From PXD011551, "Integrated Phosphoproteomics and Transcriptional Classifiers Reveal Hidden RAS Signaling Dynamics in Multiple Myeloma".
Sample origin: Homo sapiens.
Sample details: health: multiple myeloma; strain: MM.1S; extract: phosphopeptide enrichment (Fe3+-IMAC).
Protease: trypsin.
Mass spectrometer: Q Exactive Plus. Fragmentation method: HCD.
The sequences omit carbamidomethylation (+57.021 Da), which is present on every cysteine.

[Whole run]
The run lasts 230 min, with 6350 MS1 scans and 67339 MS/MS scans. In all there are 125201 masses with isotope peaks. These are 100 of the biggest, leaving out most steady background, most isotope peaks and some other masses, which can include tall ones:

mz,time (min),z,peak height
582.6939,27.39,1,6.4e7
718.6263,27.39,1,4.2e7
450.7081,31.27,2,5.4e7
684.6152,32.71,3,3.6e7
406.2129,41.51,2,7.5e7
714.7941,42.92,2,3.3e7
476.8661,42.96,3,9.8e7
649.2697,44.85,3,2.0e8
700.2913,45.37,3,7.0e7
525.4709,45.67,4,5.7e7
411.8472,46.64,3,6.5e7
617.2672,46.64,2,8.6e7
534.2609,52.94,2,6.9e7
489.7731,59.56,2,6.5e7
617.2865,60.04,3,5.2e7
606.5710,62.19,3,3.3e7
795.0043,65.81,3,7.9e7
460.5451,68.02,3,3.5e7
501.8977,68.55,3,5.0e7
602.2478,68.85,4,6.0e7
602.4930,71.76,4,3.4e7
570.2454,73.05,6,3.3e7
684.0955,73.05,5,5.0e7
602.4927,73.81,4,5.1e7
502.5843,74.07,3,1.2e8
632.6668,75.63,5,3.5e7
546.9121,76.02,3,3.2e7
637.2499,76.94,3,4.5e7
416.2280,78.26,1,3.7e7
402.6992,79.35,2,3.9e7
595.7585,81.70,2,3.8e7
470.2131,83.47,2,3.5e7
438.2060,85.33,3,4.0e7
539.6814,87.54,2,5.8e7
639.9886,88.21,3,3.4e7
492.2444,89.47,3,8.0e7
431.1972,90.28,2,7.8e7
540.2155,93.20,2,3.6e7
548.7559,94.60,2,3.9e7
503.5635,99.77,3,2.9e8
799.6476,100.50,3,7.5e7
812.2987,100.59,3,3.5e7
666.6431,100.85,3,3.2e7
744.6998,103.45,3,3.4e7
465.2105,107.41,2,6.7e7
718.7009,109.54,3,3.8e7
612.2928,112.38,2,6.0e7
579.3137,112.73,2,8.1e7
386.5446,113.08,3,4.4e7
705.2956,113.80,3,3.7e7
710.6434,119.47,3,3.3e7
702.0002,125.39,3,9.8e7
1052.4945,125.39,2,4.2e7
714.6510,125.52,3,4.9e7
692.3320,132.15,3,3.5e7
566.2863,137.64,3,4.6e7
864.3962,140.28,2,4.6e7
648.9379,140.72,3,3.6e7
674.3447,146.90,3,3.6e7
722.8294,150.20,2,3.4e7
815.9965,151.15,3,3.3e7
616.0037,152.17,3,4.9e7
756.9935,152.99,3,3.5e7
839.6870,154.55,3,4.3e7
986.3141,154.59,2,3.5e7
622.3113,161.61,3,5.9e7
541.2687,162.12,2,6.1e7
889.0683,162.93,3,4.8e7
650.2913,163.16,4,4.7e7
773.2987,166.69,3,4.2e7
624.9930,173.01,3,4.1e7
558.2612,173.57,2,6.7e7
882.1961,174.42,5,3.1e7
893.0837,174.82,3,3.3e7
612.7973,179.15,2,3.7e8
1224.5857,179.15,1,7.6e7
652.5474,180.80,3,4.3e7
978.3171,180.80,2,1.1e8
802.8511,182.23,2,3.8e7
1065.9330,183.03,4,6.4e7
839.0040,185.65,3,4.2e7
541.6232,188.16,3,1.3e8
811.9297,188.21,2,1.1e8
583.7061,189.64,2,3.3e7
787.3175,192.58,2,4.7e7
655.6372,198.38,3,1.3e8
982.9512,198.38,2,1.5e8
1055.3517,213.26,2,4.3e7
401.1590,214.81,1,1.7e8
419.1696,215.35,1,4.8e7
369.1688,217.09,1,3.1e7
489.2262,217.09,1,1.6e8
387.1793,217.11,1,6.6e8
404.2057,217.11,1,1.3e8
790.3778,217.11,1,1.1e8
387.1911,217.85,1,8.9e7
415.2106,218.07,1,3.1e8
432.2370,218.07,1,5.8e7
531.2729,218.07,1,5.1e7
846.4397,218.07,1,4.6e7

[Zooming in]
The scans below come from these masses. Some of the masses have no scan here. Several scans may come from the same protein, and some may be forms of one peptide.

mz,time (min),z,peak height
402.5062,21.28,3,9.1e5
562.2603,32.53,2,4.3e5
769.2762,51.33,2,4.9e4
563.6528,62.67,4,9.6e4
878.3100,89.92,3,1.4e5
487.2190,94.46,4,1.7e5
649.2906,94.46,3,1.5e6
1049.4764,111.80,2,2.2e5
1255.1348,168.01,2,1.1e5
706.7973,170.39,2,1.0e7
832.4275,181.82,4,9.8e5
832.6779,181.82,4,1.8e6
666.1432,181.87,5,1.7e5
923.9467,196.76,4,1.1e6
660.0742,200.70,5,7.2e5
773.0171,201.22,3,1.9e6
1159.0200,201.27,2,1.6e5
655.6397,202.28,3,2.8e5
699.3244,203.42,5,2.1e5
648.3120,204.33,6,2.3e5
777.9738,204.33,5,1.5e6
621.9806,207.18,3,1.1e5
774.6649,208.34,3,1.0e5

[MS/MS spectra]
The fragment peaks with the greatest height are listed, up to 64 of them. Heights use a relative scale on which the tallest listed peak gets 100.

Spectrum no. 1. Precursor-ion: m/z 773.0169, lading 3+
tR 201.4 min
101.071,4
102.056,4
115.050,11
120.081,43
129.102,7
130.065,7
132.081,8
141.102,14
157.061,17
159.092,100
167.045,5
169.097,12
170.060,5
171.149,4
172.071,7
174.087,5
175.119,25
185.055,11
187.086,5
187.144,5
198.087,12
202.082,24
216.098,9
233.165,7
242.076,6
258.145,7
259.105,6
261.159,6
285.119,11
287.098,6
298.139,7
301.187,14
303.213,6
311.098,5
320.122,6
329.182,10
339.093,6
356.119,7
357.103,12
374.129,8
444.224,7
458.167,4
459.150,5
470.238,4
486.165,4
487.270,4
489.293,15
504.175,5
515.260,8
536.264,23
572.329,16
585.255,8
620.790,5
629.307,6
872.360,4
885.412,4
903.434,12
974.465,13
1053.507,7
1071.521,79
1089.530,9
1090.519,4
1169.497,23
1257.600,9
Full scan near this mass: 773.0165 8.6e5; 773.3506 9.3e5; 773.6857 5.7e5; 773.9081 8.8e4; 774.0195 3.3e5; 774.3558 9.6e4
Likeliest peptide: SNGDFLASGLWPAESDT(+79.97)WKR (85%); or SNGDFLASGLWPAES(+79.97)DTWKR (10%)
Protein: Protein EVI2A (EVI2A, P22794)
Marked peaks (best match): 102.06 = immonium E, 120.08 = immonium F, 141.10 = PA-CO internal, 159.09 = immonium W, 169.10 = PA internal, 172.07 = NG internal, 174.09 = a2, 175.12 = y1, 185.06 = b2-NH3, 198.09 = ASG-H2O internal, 202.08 = b2, 216.10 = ASG internal, 233.17 = FL-CO internal, 242.08 = b3-NH3, 258.15 = SGL internal, 259.11 = b3, 261.16 = FL internal, 287.10 = NGD internal, 298.14 = PAE internal, 303.21 = y2, 320.12 = GDF internal, 329.18 = LASG internal, 356.12 = b4-H2O, 357.10 = b4-NH3, 374.13 = b4, 444.22 = SGLW internal, 489.29 = y3, 504.18 = b5-NH3, 536.26 = y9-H3PO4^2, 572.33 = y4-H3PO4, 585.26 = y9^2, 629.31 = y10-H3PO4^2, 872.36 = y6, 903.43 = y7-H3PO4, 974.47 = y8-H3PO4, 1071.52 = y9-H3PO4, 1169.50 = y9, 1257.60 = y10-H3PO4

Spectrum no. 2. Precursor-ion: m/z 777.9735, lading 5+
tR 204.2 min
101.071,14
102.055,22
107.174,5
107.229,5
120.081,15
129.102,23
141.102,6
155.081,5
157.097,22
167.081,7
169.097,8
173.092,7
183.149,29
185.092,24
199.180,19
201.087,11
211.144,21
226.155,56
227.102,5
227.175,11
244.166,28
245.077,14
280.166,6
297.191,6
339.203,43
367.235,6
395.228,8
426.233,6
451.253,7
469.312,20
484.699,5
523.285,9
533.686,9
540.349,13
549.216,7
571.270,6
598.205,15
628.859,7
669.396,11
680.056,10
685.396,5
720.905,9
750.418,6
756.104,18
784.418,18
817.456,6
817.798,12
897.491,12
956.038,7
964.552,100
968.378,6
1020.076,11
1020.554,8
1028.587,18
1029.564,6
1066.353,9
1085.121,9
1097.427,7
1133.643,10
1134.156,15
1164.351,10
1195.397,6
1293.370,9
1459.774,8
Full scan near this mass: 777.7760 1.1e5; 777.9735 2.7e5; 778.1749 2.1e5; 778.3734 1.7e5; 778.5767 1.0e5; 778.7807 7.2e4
Likeliest peptide: LLEDS(+79.97)DS(+79.97)EDEAAPSPLQPALRPNPTAILDEAPKPK selected as M+1 (70%); or LLEDS(+79.97)DSEDEAAPS(+79.97)PLQPALRPNPTAILDEAPKPK selected as M+1 (10%); or LLEDSDS(+79.97)EDEAAPS(+79.97)PLQPALRPNPTAILDEAPKPK selected as M+1 (10%)
Protein: Splicing factor YJU2 (YJU2, Q9BW85)
Marked peaks (best match): 101.07 = immonium Q, 102.06 = immonium E, 129.10 = y1-H2O, 199.18 = a2, 226.16 = y2-H2O, 227.18 = b2, 244.17 = y2, 297.19 = APK internal, 339.20 = PLQ internal, 395.23 = PSPL internal, 426.23 = SPLQ internal, 469.31 = y4, 523.29 = PSPLQ internal, 540.35 = y5, 669.40 = y6, 756.10 = y21^3, 784.42 = y7, 817.46 = y23^3, 897.49 = y8, 956.04 = y18-NH3^2, 964.55 = y18^2, 1020.08 = y19-NH3^2, 1028.59 = y19^2, 1066.35 = b9-H3PO4, 1085.12 = y20^2, 1133.64 = y21^2, 1164.35 = b9, 1195.40 = b10-H3PO4, 1293.37 = b10

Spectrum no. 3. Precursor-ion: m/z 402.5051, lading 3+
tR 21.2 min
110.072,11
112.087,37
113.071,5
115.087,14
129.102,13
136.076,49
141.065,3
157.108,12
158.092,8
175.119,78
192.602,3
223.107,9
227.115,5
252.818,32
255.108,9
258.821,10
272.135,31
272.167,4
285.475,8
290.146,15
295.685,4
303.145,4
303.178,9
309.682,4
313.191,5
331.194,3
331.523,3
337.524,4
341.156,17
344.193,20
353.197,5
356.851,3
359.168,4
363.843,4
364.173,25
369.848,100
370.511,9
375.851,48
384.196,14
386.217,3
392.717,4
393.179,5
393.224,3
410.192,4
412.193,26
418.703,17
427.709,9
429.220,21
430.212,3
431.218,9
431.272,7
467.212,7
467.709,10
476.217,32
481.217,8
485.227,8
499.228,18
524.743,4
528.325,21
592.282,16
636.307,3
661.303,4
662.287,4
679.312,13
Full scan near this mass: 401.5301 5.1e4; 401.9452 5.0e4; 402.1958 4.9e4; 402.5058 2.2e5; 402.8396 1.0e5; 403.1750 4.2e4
Likeliest peptide: RDS(+79.97)ASYRDR (80%); or RDSAS(+79.97)YRDR (5%)
Protein: Probable ATP-dependent RNA helicase DDX17 (DDX17, Q92841)
Marked peaks (best match): 112.09 = immonium R-NH3, 136.08 = immonium Y, 157.11 = y1-H2O, 158.09 = y1-NH3, 175.12 = y1, 255.11 = b2-NH3, 272.14 = b2, 290.15 = y2, 341.16 = b3-H3PO4, 369.85 = precursor-H3PO4^3, 384.20 = y6^2, 412.19 = b4-H3PO4, 418.70 = y7-H3PO4^2, 429.22 = y3-NH3, 467.21 = b8-H3PO4^2, 476.22 = y8-H3PO4^2, 499.23 = b5-H3PO4, 592.28 = y4-NH3, 662.29 = b6-H3PO4, 679.31 = y5-NH3

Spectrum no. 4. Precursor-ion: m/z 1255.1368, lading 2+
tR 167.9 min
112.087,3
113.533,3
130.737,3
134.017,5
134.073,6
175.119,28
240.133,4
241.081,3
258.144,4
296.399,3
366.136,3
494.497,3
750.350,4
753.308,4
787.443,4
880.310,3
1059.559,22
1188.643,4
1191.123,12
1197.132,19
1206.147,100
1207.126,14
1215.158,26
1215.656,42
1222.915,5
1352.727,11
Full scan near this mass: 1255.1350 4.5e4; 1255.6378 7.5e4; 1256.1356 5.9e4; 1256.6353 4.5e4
Likeliest peptide: GVTIPYRPKPSSS(+79.97)PVIFAGGQDR (50%)
Protein: Poly(rC)-binding protein 2 (PCBP2, Q15366), if the peptide is right
Marked peaks: 112.09 = immonium R-NH3, 175.12 = y1, 240.13 = b3-H2O, 258.14 = b3, 750.35 = y7, 787.44 = b7, 1059.56 = y10, 1206.15 = precursor-H3PO4^2, 1352.73 = b13-H3PO4

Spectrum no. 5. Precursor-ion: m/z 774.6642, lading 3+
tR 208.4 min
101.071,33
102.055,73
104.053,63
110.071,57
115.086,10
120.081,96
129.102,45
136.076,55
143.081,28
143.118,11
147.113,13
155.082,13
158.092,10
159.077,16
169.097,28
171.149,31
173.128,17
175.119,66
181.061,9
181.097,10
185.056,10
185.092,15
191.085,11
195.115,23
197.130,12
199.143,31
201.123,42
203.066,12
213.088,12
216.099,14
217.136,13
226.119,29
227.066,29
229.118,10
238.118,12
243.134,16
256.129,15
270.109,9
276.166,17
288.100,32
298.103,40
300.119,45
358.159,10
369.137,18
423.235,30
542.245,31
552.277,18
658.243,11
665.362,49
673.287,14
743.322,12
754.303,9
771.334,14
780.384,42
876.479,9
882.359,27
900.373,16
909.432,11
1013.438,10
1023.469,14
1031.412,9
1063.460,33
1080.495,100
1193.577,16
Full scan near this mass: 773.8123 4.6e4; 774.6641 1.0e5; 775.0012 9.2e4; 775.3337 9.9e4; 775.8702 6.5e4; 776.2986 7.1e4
Likeliest peptide: SMS(+79.97)APSDLEMIGNEDLEFTR (35%); or S(+79.97)MSAPSDLEMIGNEDLEFTR (30%); or SMSAPS(+79.97)DLEMIGNEDLEFTR (30%)
Protein: Probable E3 ubiquitin-protein ligase HECTD4 (HECTD4, Q9Y4D8)
Marked peaks (best match): 102.06 = immonium E, 104.05 = immonium M, 120.08 = immonium F, 158.09 = y1-NH3, 169.10 = AP internal, 175.12 = y1, 185.06 = SD-H2O internal, 185.09 = PS internal, 191.09 = a2, 201.12 = DL-CO internal, 203.07 = SD internal, 229.12 = DL internal, 238.12 = APS-H2O internal, 243.13 = LE internal, 256.13 = APS internal, 276.17 = y2, 288.10 = b3-H3PO4, 300.12 = PSD internal, 358.16 = DLE internal, 423.24 = y3, 542.25 = PSDLE internal, 552.28 = y4, 658.24 = b7-H3PO4, 665.36 = y5, 673.29 = PSDLEM internal, 771.33 = b8-H3PO4, 780.38 = y6, 900.37 = b9-H3PO4, 909.43 = y7, 1023.47 = y8, 1031.41 = b10-H3PO4, 1063.46 = y9-NH3, 1080.50 = y9, 1193.58 = y10

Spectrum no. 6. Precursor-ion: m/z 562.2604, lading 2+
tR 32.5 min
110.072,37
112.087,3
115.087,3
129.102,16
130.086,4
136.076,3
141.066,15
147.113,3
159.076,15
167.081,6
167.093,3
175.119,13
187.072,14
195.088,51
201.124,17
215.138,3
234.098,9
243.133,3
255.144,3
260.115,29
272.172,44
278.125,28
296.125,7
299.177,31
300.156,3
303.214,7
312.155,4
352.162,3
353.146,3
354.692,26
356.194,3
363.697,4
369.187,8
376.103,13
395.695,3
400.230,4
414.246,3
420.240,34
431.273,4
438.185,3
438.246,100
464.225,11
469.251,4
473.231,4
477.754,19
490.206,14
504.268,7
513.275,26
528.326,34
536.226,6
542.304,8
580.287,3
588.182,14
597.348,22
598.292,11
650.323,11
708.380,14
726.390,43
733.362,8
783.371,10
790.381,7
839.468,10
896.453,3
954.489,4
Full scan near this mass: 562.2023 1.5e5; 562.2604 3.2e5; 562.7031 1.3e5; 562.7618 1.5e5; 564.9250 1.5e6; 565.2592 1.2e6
Likeliest peptide: ADLES(+79.97)PQRK (99%)
Protein: Krueppel-like factor 13 (KLF13, Q9Y2Y9)
Marked peaks: 112.09 = immonium R-NH3, 129.10 = y1-H2O, 130.09 = y1-NH3, 147.11 = y1, 159.08 = a2, 187.07 = b2, 299.18 = y5-H3PO4^2, 300.16 = b3, 303.21 = y2, 363.70 = y6-H3PO4^2, 414.25 = y3-NH3, 420.24 = y7-H3PO4^2, 431.27 = y3, 477.75 = y8-H3PO4^2, 513.28 = precursor-H3PO4^2, 528.33 = y4, 597.35 = y5-H3PO4, 726.39 = y6-H3PO4, 839.47 = y7-H3PO4

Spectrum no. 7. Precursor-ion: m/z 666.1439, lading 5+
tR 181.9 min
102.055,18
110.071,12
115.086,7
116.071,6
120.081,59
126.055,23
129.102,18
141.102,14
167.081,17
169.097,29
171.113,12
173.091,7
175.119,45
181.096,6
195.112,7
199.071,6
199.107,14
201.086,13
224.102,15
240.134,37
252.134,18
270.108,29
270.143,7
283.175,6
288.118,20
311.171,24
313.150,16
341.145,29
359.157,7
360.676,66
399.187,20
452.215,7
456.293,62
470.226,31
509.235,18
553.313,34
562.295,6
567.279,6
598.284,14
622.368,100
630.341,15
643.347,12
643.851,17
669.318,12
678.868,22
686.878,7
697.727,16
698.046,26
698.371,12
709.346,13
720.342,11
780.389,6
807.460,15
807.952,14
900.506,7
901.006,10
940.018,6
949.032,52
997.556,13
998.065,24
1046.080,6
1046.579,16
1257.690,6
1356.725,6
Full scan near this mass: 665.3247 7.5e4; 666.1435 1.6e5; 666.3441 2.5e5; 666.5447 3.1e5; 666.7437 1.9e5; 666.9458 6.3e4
Likeliest peptide: ESAAPAAAPTAEAPPPSVVTRPEPQALPS(+79.97)PAIR (90%)
Protein: Probable ATP-dependent RNA helicase DDX17 (DDX17, Q92841)
Marked peaks: 102.06 = a1, 141.10 = AP-CO internal, 169.10 = AP internal, 171.11 = PT-CO internal, 173.09 = TA internal, 175.12 = y1, 181.10 = PT-H2O internal, 195.11 = PP internal, 199.07 = b2-H2O, 199.11 = PT internal, 201.09 = AE internal, 240.13 = AAP internal, 252.13 = APT-H2O internal, 270.11 = b3-H2O, 270.14 = APT internal, 288.12 = b3, 311.17 = AAPA internal, 341.15 = b4-H2O, 359.16 = b4, 360.68 = y6^2, 399.19 = PTAE internal, 452.22 = PEPQ internal, 456.29 = y4, 470.23 = PTAEA internal, 509.24 = b6-H2O, 567.28 = PTAEAP internal, 598.28 = b7, 622.37 = y6-H3PO4, 669.32 = b8, 698.05 = y19^3, 720.34 = y6, 807.46 = y15-H3PO4^2, 900.51 = y17-H3PO4^2, 901.01 = y17-H3PO4^2 isotope, 949.03 = y18-H3PO4^2, 997.56 = y19-H3PO4^2, 998.07 = y19-H3PO4^2 isotope, 1046.08 = y20-H3PO4^2, 1257.69 = y12-H3PO4

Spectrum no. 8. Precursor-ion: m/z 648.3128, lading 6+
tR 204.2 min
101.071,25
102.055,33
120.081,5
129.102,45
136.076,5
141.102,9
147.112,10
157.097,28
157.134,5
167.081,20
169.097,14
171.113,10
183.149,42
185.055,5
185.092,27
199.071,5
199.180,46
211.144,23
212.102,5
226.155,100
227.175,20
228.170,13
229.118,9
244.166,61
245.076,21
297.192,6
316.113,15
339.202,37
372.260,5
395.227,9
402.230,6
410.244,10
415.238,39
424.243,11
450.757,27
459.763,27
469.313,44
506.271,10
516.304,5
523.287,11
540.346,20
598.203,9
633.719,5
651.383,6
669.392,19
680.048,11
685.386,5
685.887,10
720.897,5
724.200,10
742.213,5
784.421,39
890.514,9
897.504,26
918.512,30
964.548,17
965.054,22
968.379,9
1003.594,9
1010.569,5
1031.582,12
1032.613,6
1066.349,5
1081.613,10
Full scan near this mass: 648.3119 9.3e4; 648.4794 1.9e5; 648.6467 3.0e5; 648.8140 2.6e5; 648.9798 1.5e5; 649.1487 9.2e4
Likeliest peptide: LLEDS(+79.97)DSEDEAAPS(+79.97)PLQPALRPNPTAILDEAPKPK (35%); or LLEDSDS(+79.97)EDEAAPS(+79.97)PLQPALRPNPTAILDEAPKPK (30%); or LLEDS(+79.97)DS(+79.97)EDEAAPSPLQPALRPNPTAILDEAPKPK (25%)
Protein: Splicing factor YJU2 (YJU2, Q9BW85)
Marked peaks (best match): 101.07 = immonium Q, 102.06 = immonium E, 129.10 = y1-H2O, 147.11 = y1, 199.18 = a2, 226.16 = y2-H2O, 227.18 = b2, 244.17 = y2, 297.19 = APK internal, 316.11 = DEA internal, 339.20 = PLQ internal, 372.26 = y3, 469.31 = y4, 540.35 = y5, 651.38 = y6-H2O, 669.39 = y6, 784.42 = y7, 897.50 = y8, 964.55 = y18^2, 965.05 = y18^2 isotope, 1066.35 = b9-H2O, 1081.61 = y10

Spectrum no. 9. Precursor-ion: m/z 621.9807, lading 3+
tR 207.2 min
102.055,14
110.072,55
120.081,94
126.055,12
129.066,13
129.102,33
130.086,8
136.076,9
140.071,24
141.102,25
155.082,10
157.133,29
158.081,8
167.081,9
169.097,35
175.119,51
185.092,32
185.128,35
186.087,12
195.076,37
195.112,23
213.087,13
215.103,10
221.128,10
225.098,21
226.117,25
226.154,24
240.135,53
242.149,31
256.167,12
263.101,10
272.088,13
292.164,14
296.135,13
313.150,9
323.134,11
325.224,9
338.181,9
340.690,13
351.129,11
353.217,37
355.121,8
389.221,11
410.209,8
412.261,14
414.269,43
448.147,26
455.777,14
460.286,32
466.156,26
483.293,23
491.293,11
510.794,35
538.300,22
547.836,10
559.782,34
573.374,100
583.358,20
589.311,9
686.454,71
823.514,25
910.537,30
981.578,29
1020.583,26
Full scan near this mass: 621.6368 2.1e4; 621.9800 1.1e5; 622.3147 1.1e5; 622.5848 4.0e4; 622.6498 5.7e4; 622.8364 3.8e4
Likeliest peptide: ETS(+79.97)SDVALASHILTALR (40%); or ETSS(+79.97)DVALASHILTALR (35%); or ET(+79.97)SSDVALASHILTALR (25%)
Protein: DNA fragmentation factor subunit alpha (DFFA, O00273)
Marked peaks (best match): 102.06 = a1, 110.07 = immonium H, 175.12 = y1, 213.09 = b2-H2O, 256.17 = ALA internal, 296.14 = ASH internal, 338.18 = SHI internal, 412.26 = y7^2, 455.78 = y8^2, 460.29 = y4, 491.29 = y9^2, 547.84 = y10^2, 573.37 = y5, 583.36 = y11^2, 589.31 = precursor-H3PO4^3, 686.45 = y6, 823.51 = y7, 910.54 = y8, 981.58 = y9

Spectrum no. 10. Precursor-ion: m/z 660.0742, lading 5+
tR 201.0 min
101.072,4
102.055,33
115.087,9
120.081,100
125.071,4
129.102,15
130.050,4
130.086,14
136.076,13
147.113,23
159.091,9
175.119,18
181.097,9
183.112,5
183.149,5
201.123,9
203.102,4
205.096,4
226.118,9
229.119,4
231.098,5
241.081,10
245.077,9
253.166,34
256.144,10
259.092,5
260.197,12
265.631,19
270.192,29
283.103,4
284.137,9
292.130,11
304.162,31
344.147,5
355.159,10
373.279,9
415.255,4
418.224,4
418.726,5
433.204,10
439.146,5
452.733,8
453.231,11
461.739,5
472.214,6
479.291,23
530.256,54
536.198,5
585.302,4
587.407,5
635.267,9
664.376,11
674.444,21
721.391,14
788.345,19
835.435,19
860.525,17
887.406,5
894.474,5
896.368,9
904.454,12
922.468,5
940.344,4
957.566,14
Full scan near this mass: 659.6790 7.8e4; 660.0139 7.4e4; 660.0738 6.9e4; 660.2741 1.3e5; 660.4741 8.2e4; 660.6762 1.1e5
Likeliest peptide: YQDEVFGGFVTEPQEES(+79.97)EEEVEEPEER (50%); or YQDEVFGGFVT(+79.97)EPQEESEEEVEEPEER (40%)
Protein: Ras GTPase-activating protein-binding protein 1 (G3BP1, Q13283)
Marked peaks (best match): 101.07 = immonium Q, 102.06 = immonium E, 120.08 = immonium F, 136.08 = immonium Y, 175.12 = y1, 265.63 = y4^2, 292.13 = b2, 304.16 = y2, 344.15 = DEV internal, 355.16 = EPQ internal, 433.20 = y3, 530.26 = y4, 536.20 = b4, 635.27 = b5, 788.35 = y6, 887.41 = y7, 896.37 = b8

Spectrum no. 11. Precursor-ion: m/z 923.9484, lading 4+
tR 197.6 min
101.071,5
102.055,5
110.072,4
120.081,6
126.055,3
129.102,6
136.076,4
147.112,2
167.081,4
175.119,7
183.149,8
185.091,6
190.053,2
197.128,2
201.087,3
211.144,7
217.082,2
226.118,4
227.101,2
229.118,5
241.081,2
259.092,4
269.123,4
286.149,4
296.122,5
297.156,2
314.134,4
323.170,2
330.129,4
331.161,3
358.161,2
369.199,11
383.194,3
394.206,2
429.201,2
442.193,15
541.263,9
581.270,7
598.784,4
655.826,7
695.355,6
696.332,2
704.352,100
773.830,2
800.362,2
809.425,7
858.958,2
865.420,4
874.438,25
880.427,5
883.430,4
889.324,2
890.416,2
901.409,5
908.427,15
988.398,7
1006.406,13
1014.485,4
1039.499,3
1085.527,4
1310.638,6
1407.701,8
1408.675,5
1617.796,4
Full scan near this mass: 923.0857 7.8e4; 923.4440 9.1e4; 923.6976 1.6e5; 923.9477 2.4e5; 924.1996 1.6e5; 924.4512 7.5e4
Likeliest peptide: no peptide assigned

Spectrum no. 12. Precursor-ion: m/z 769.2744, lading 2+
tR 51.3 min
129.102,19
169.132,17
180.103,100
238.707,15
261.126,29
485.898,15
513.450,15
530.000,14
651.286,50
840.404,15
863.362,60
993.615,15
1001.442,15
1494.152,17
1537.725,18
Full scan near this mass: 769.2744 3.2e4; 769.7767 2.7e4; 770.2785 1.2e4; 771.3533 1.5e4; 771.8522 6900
Likeliest peptide: IM(+15.99)SCS(+79.97)PDTQCSR (65%); or IM(+15.99)S(+79.97)CSPDTQCSR (25%)
Protein: (E3-independent) E2 ubiquitin-conjugating enzyme (UBE2O, Q9C0C9)
Marked peaks (best match): 261.13 = b2, 651.29 = y5, 863.36 = y7

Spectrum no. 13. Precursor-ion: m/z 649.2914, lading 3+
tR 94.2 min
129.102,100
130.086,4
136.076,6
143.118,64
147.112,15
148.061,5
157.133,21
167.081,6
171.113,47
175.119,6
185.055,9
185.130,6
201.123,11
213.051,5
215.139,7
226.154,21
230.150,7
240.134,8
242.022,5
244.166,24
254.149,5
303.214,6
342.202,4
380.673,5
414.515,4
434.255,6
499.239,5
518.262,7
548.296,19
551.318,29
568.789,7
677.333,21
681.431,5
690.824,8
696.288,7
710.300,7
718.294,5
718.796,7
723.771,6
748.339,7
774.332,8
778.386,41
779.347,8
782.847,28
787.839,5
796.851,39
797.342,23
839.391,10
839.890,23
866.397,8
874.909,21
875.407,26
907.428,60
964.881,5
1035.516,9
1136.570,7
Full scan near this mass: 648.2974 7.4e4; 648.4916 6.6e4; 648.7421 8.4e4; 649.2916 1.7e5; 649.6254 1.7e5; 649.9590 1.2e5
Likeliest peptide: VALS(+79.97)DDETKETENMRK (99%)
Protein: DNA polymerase delta subunit 3 (POLD3, Q15054)
Marked peaks: 129.10 = y1-H2O, 130.09 = y1-NH3, 143.12 = a2, 147.11 = y1, 157.13 = AL-CO internal, 171.11 = b2, 185.13 = AL internal, 230.15 = TK internal, 303.21 = y2, 434.26 = y3, 518.26 = y8^2, 548.30 = y4, 568.79 = y9^2, 677.33 = y5, 690.82 = y11^2, 748.34 = y12^2, 778.39 = y6, 782.85 = y13-H3PO4^2, 839.39 = y14-H3PO4^2, 874.91 = y15-H3PO4^2, 875.41 = y15-H3PO4^2 isotope, 907.43 = y7, 1035.52 = y8, 1136.57 = y9

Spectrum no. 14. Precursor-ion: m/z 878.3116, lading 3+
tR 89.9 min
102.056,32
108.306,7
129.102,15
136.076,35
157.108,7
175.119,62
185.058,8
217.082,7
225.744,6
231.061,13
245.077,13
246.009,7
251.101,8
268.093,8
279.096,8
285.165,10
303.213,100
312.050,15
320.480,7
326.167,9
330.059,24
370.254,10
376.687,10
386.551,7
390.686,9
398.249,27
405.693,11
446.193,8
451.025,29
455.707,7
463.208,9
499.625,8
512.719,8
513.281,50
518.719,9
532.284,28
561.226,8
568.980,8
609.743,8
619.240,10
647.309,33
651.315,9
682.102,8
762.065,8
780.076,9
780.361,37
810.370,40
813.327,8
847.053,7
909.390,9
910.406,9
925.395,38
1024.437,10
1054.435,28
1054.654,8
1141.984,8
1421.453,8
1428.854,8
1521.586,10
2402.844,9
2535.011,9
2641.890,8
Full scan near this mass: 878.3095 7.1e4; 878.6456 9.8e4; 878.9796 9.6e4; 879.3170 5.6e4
Likeliest peptide: RQIDS(+79.97)S(+79.97)EEDDDEEDYDNDKR (99%)
Protein: Chromodomain-helicase-DNA-binding protein 1 (CHD1, O14646)
Marked peaks: 102.06 = immonium E, 136.08 = immonium Y, 157.11 = y1-H2O, 175.12 = y1, 217.08 = ED-CO internal, 231.06 = DD internal, 245.08 = ED internal, 251.10 = DY-CO internal, 279.10 = DY internal, 285.17 = b2, 303.21 = y2, 370.25 = a3, 398.25 = b3, 405.69 = y6^2, 463.21 = y7^2, 513.28 = b4, 518.72 = y8-H2O^2, 532.28 = y4, 647.31 = y5, 810.37 = y6, 925.40 = y7, 1054.44 = y8

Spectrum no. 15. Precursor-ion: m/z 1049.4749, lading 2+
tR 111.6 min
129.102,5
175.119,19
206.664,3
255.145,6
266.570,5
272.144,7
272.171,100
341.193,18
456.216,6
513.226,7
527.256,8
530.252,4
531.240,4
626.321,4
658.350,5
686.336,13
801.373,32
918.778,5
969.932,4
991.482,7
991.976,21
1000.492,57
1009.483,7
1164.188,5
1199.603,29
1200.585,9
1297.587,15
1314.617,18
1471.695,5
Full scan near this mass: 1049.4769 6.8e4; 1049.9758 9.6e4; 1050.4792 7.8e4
Likeliest peptide: KGTENGVN(+0.98)GT(+79.97)LTSNVADSPR (50%); or KGTENGVNGTLTSNVADS(+79.97)PR selected as M+1 (30%)
Protein: Translocating chain-associated membrane protein 1 (TRAM1, Q15629), if the peptide is right
Marked peaks (best match): 175.12 = y1, 255.15 = y2-NH3, 272.17 = y2, 341.19 = y3-H2O, 456.22 = y4-H2O, 513.23 = b5-NH3, 527.26 = y5-H2O, 530.25 = b5, 626.32 = y6-H2O, 658.35 = a7, 686.34 = b7, 801.37 = b8, 1000.49 = precursor-H3PO4^2, 1199.60 = y12-H3PO4, 1297.59 = y12, 1314.62 = y13-H3PO4

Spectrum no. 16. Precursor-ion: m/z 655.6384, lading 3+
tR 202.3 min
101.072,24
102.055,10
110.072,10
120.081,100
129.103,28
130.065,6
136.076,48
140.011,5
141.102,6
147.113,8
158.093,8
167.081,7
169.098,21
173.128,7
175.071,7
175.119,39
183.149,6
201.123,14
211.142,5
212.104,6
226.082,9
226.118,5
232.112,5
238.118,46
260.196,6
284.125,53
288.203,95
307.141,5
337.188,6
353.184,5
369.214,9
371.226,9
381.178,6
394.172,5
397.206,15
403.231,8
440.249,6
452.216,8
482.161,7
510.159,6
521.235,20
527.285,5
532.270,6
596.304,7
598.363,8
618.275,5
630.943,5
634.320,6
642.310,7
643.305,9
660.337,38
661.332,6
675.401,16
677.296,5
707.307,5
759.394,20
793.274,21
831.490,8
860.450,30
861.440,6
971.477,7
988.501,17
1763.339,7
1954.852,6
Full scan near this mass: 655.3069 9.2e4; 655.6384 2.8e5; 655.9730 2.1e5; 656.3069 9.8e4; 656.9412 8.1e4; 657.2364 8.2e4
Likeliest peptide: SSS(+79.97)PAPADIAQTVQEDLR (95%)
Protein: Ras GTPase-activating protein-binding protein 1 (G3BP1, Q13283)
Marked peaks: 101.07 = immonium Q, 102.06 = immonium E, 158.09 = y1-NH3, 175.07 = b2, 175.12 = y1, 284.13 = PAD internal, 288.20 = y2, 337.19 = PAPA internal, 397.21 = PADI internal, 403.23 = y3, 452.22 = PAPAD internal, 482.16 = a5, 510.16 = b5, 532.27 = y4, 596.30 = PADIAQ internal, 642.31 = y5-H2O, 643.31 = y5-NH3, 660.34 = y5, 759.39 = y6, 793.27 = b8, 860.45 = y7, 971.48 = y8-NH3, 988.50 = y8

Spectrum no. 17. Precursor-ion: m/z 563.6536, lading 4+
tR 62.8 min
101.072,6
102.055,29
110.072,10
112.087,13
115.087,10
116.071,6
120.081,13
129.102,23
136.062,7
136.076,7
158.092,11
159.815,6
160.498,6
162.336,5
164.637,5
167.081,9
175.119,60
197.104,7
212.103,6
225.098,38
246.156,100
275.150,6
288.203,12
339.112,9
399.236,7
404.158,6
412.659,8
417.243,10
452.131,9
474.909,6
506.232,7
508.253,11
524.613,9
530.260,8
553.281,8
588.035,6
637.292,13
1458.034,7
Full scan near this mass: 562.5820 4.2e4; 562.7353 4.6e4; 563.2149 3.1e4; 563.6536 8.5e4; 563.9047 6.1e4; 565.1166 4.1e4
Likeliest peptide: no confident match

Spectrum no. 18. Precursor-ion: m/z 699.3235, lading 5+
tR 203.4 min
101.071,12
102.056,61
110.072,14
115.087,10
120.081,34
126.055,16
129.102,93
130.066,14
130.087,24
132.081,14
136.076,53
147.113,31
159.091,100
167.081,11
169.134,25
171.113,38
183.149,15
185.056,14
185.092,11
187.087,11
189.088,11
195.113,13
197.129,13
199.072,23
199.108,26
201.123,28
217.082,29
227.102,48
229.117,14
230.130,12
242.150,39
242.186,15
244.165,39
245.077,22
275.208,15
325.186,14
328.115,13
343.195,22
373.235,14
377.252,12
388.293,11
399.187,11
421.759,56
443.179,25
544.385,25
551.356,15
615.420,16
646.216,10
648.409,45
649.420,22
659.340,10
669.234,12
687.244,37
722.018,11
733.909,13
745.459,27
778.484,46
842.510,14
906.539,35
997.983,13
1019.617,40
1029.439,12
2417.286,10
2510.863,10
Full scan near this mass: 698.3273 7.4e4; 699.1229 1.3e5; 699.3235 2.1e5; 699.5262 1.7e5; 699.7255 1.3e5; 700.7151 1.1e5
Likeliest peptide: LGATPETDEDLAWDS(+79.97)DNDSSSSVLQYAGVLKK selected as M+1 (75%)
Protein: Uncharacterized protein C19orf47 (C19orf47, Q8N9M1), if the peptide is right
Marked peaks: 101.07 = immonium Q, 102.06 = immonium E, 129.10 = y1-H2O, 130.09 = y1-NH3, 136.08 = immonium Y, 147.11 = y1, 159.09 = immonium W, 171.11 = b2, 242.15 = b3, 275.21 = y2, 325.19 = b4-H2O, 343.20 = b4, 388.29 = y3, 399.19 = ATPE internal, 443.18 = PETD internal, 544.39 = y5, 615.42 = y6, 687.24 = PETDED internal, 733.91 = y14^2, 778.48 = y7, 906.54 = y8, 997.98 = y19-H3PO4^2, 1019.62 = y9, 1029.44 = b10

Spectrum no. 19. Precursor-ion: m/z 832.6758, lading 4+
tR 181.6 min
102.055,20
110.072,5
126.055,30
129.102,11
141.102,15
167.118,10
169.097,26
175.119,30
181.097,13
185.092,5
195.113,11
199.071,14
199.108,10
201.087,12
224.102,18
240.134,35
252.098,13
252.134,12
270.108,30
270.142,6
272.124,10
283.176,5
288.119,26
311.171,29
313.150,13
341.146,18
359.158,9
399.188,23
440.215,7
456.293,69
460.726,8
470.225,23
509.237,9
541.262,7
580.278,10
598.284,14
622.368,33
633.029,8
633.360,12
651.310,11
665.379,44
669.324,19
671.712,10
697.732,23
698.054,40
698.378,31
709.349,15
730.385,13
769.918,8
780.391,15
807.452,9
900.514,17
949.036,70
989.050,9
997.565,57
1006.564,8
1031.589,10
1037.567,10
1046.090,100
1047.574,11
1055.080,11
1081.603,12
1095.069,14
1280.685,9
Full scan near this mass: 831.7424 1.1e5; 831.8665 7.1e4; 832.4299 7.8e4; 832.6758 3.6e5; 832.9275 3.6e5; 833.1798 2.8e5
Likeliest peptide: ESAAPAAAPTAEAPPPSVVTRPEPQALPS(+79.97)PAIR selected as M+1 (90%)
Protein: Probable ATP-dependent RNA helicase DDX17 (DDX17, Q92841)
Marked peaks: 102.06 = a1, 141.10 = AP-CO internal, 167.12 = PP-CO internal, 169.10 = AP internal, 175.12 = y1, 181.10 = PT-H2O internal, 185.09 = PS internal, 195.11 = PP internal, 199.07 = b2-H2O, 199.11 = PT internal, 201.09 = AE internal, 240.13 = AAP internal, 252.13 = APT-H2O internal, 270.11 = b3-H2O, 270.14 = APT internal, 272.12 = AEA internal, 288.12 = b3, 311.17 = AAPA internal, 341.15 = b4-H2O, 359.16 = b4, 399.19 = PTAE internal, 456.29 = y4, 470.23 = PTAEA internal, 509.24 = b6-H2O, 580.28 = b7-H2O, 598.28 = b7, 622.37 = y6-H3PO4, 651.31 = b8-H2O, 669.32 = b8, 730.39 = y20^3, 807.45 = y15-H3PO4^2, 900.51 = y17-H3PO4^2, 949.04 = y18-H3PO4^2, 997.57 = y19-H3PO4^2, 1031.59 = y10-H3PO4, 1046.09 = y20-H3PO4^2, 1081.60 = y21-H3PO4^2, 1095.07 = y20^2, 1280.69 = y25-H3PO4^2

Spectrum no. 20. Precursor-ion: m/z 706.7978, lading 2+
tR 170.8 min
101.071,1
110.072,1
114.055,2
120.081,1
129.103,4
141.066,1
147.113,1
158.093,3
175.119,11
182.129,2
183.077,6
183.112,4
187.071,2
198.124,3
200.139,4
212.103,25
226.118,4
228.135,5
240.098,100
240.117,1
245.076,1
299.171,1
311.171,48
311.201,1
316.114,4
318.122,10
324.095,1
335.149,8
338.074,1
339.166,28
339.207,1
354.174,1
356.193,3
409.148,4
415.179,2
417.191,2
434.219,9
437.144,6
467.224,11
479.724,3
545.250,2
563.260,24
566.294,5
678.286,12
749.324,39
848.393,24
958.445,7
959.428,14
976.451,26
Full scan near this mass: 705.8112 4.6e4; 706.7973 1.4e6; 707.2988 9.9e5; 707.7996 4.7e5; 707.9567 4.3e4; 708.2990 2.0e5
Likeliest peptide: (+42.01)-AS(+79.97)GVQVADEVCR (99%)
Protein: Destrin (DSTN, P60981)
Marked peaks: 101.07 = immonium Q, 114.06 = b1, 158.09 = y1-NH3, 175.12 = y1, 183.08 = b2-H3PO4, 187.07 = AD internal, 200.14 = VQ-CO internal, 228.14 = VQ internal, 240.10 = b3-H3PO4, 245.08 = DE internal, 299.17 = QVA internal, 316.11 = ADE internal, 318.12 = y2-NH3, 324.10 = S(+79.97)GV internal, 335.15 = y2, 338.07 = b3, 339.17 = b4-H3PO4, 409.15 = a4, 415.18 = VADE internal, 417.19 = y3-NH3, 434.22 = y3, 437.14 = b4, 467.22 = b5-H3PO4, 479.72 = y8-H2O^2, 545.25 = y4-H2O, 563.26 = y4, 566.29 = b6-H3PO4, 678.29 = y5, 749.32 = y6, 848.39 = y7, 958.45 = y8-H2O, 959.43 = y8-NH3, 976.45 = y8

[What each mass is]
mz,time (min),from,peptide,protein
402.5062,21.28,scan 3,RDS(+79.97)ASYRDR (site uncertain),DDX17
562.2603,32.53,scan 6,ADLES(+79.97)PQRK,KLF13
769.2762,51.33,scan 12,IM(+15.99)SCS(+79.97)PDTQCSR (site uncertain),UBE2O
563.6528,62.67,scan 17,unlabelled,-
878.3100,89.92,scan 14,RQIDS(+79.97)S(+79.97)EEDDDEEDYDNDKR,CHD1
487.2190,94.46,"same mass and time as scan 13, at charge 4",VALS(+79.97)DDETKETENMRK,POLD3
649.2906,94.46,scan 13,VALS(+79.97)DDETKETENMRK,POLD3
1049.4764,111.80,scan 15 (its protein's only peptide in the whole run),KGTENGVN(+0.98)GT(+79.97)LTSNVADSPR (uncertain),"TRAM1, if the peptide is right (rests on one peptide)"
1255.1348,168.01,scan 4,GVTIPYRPKPSSS(+79.97)PVIFAGGQDR (uncertain),"PCBP2, if the peptide is right"
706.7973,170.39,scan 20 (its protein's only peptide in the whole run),(+42.01)-AS(+79.97)GVQVADEVCR,DSTN (rests on one peptide)
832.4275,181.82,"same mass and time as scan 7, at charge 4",ESAAPAAAPTAEAPPPSVVTRPEPQALPS(+79.97)PAIR,DDX17
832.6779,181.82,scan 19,ESAAPAAAPTAEAPPPSVVTRPEPQALPS(+79.97)PAIR selected as M+1,DDX17
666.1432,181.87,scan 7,ESAAPAAAPTAEAPPPSVVTRPEPQALPS(+79.97)PAIR,DDX17
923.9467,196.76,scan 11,unlabelled,-
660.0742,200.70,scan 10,YQDEVFGGFVTEPQEES(+79.97)EEEVEEPEER (site uncertain),G3BP1
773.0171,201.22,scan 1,SNGDFLASGLWPAESDT(+79.97)WKR (site uncertain),EVI2A
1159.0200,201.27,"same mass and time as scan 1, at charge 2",SNGDFLASGLWPAESDT(+79.97)WKR (site uncertain),EVI2A
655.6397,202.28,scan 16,SSS(+79.97)PAPADIAQTVQEDLR,G3BP1
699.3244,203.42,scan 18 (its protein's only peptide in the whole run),LGATPETDEDLAWDS(+79.97)DNDSSSSVLQYAGVLKK selected as M+1 (uncertain),"C19orf47, if the peptide is right (rests on one peptide)"
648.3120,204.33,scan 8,LLEDS(+79.97)DSEDEAAPS(+79.97)PLQPALRPNPTAILDEAPKPK (site uncertain),YJU2
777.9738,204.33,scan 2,LLEDS(+79.97)DS(+79.97)EDEAAPSPLQPALRPNPTAILDEAPKPK selected as M+1 (site uncertain),YJU2
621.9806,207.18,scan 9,ETS(+79.97)SDVALASHILTALR (site uncertain),DFFA
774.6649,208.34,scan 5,SMS(+79.97)APSDLEMIGNEDLEFTR (site uncertain),HECTD4

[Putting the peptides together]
- Scans 3, 7 and 19: 2 peptides of Probable ATP-dependent RNA helicase DDX17 (DDX17, Q92841). These scans cover residues 36-68 and 597-605 of its 729 residues.
- Scans 10 and 16: 2 peptides of Ras GTPase-activating protein-binding protein 1 (G3BP1, Q13283). These scans cover residues 133-159 and 230-247 of its 466 residues.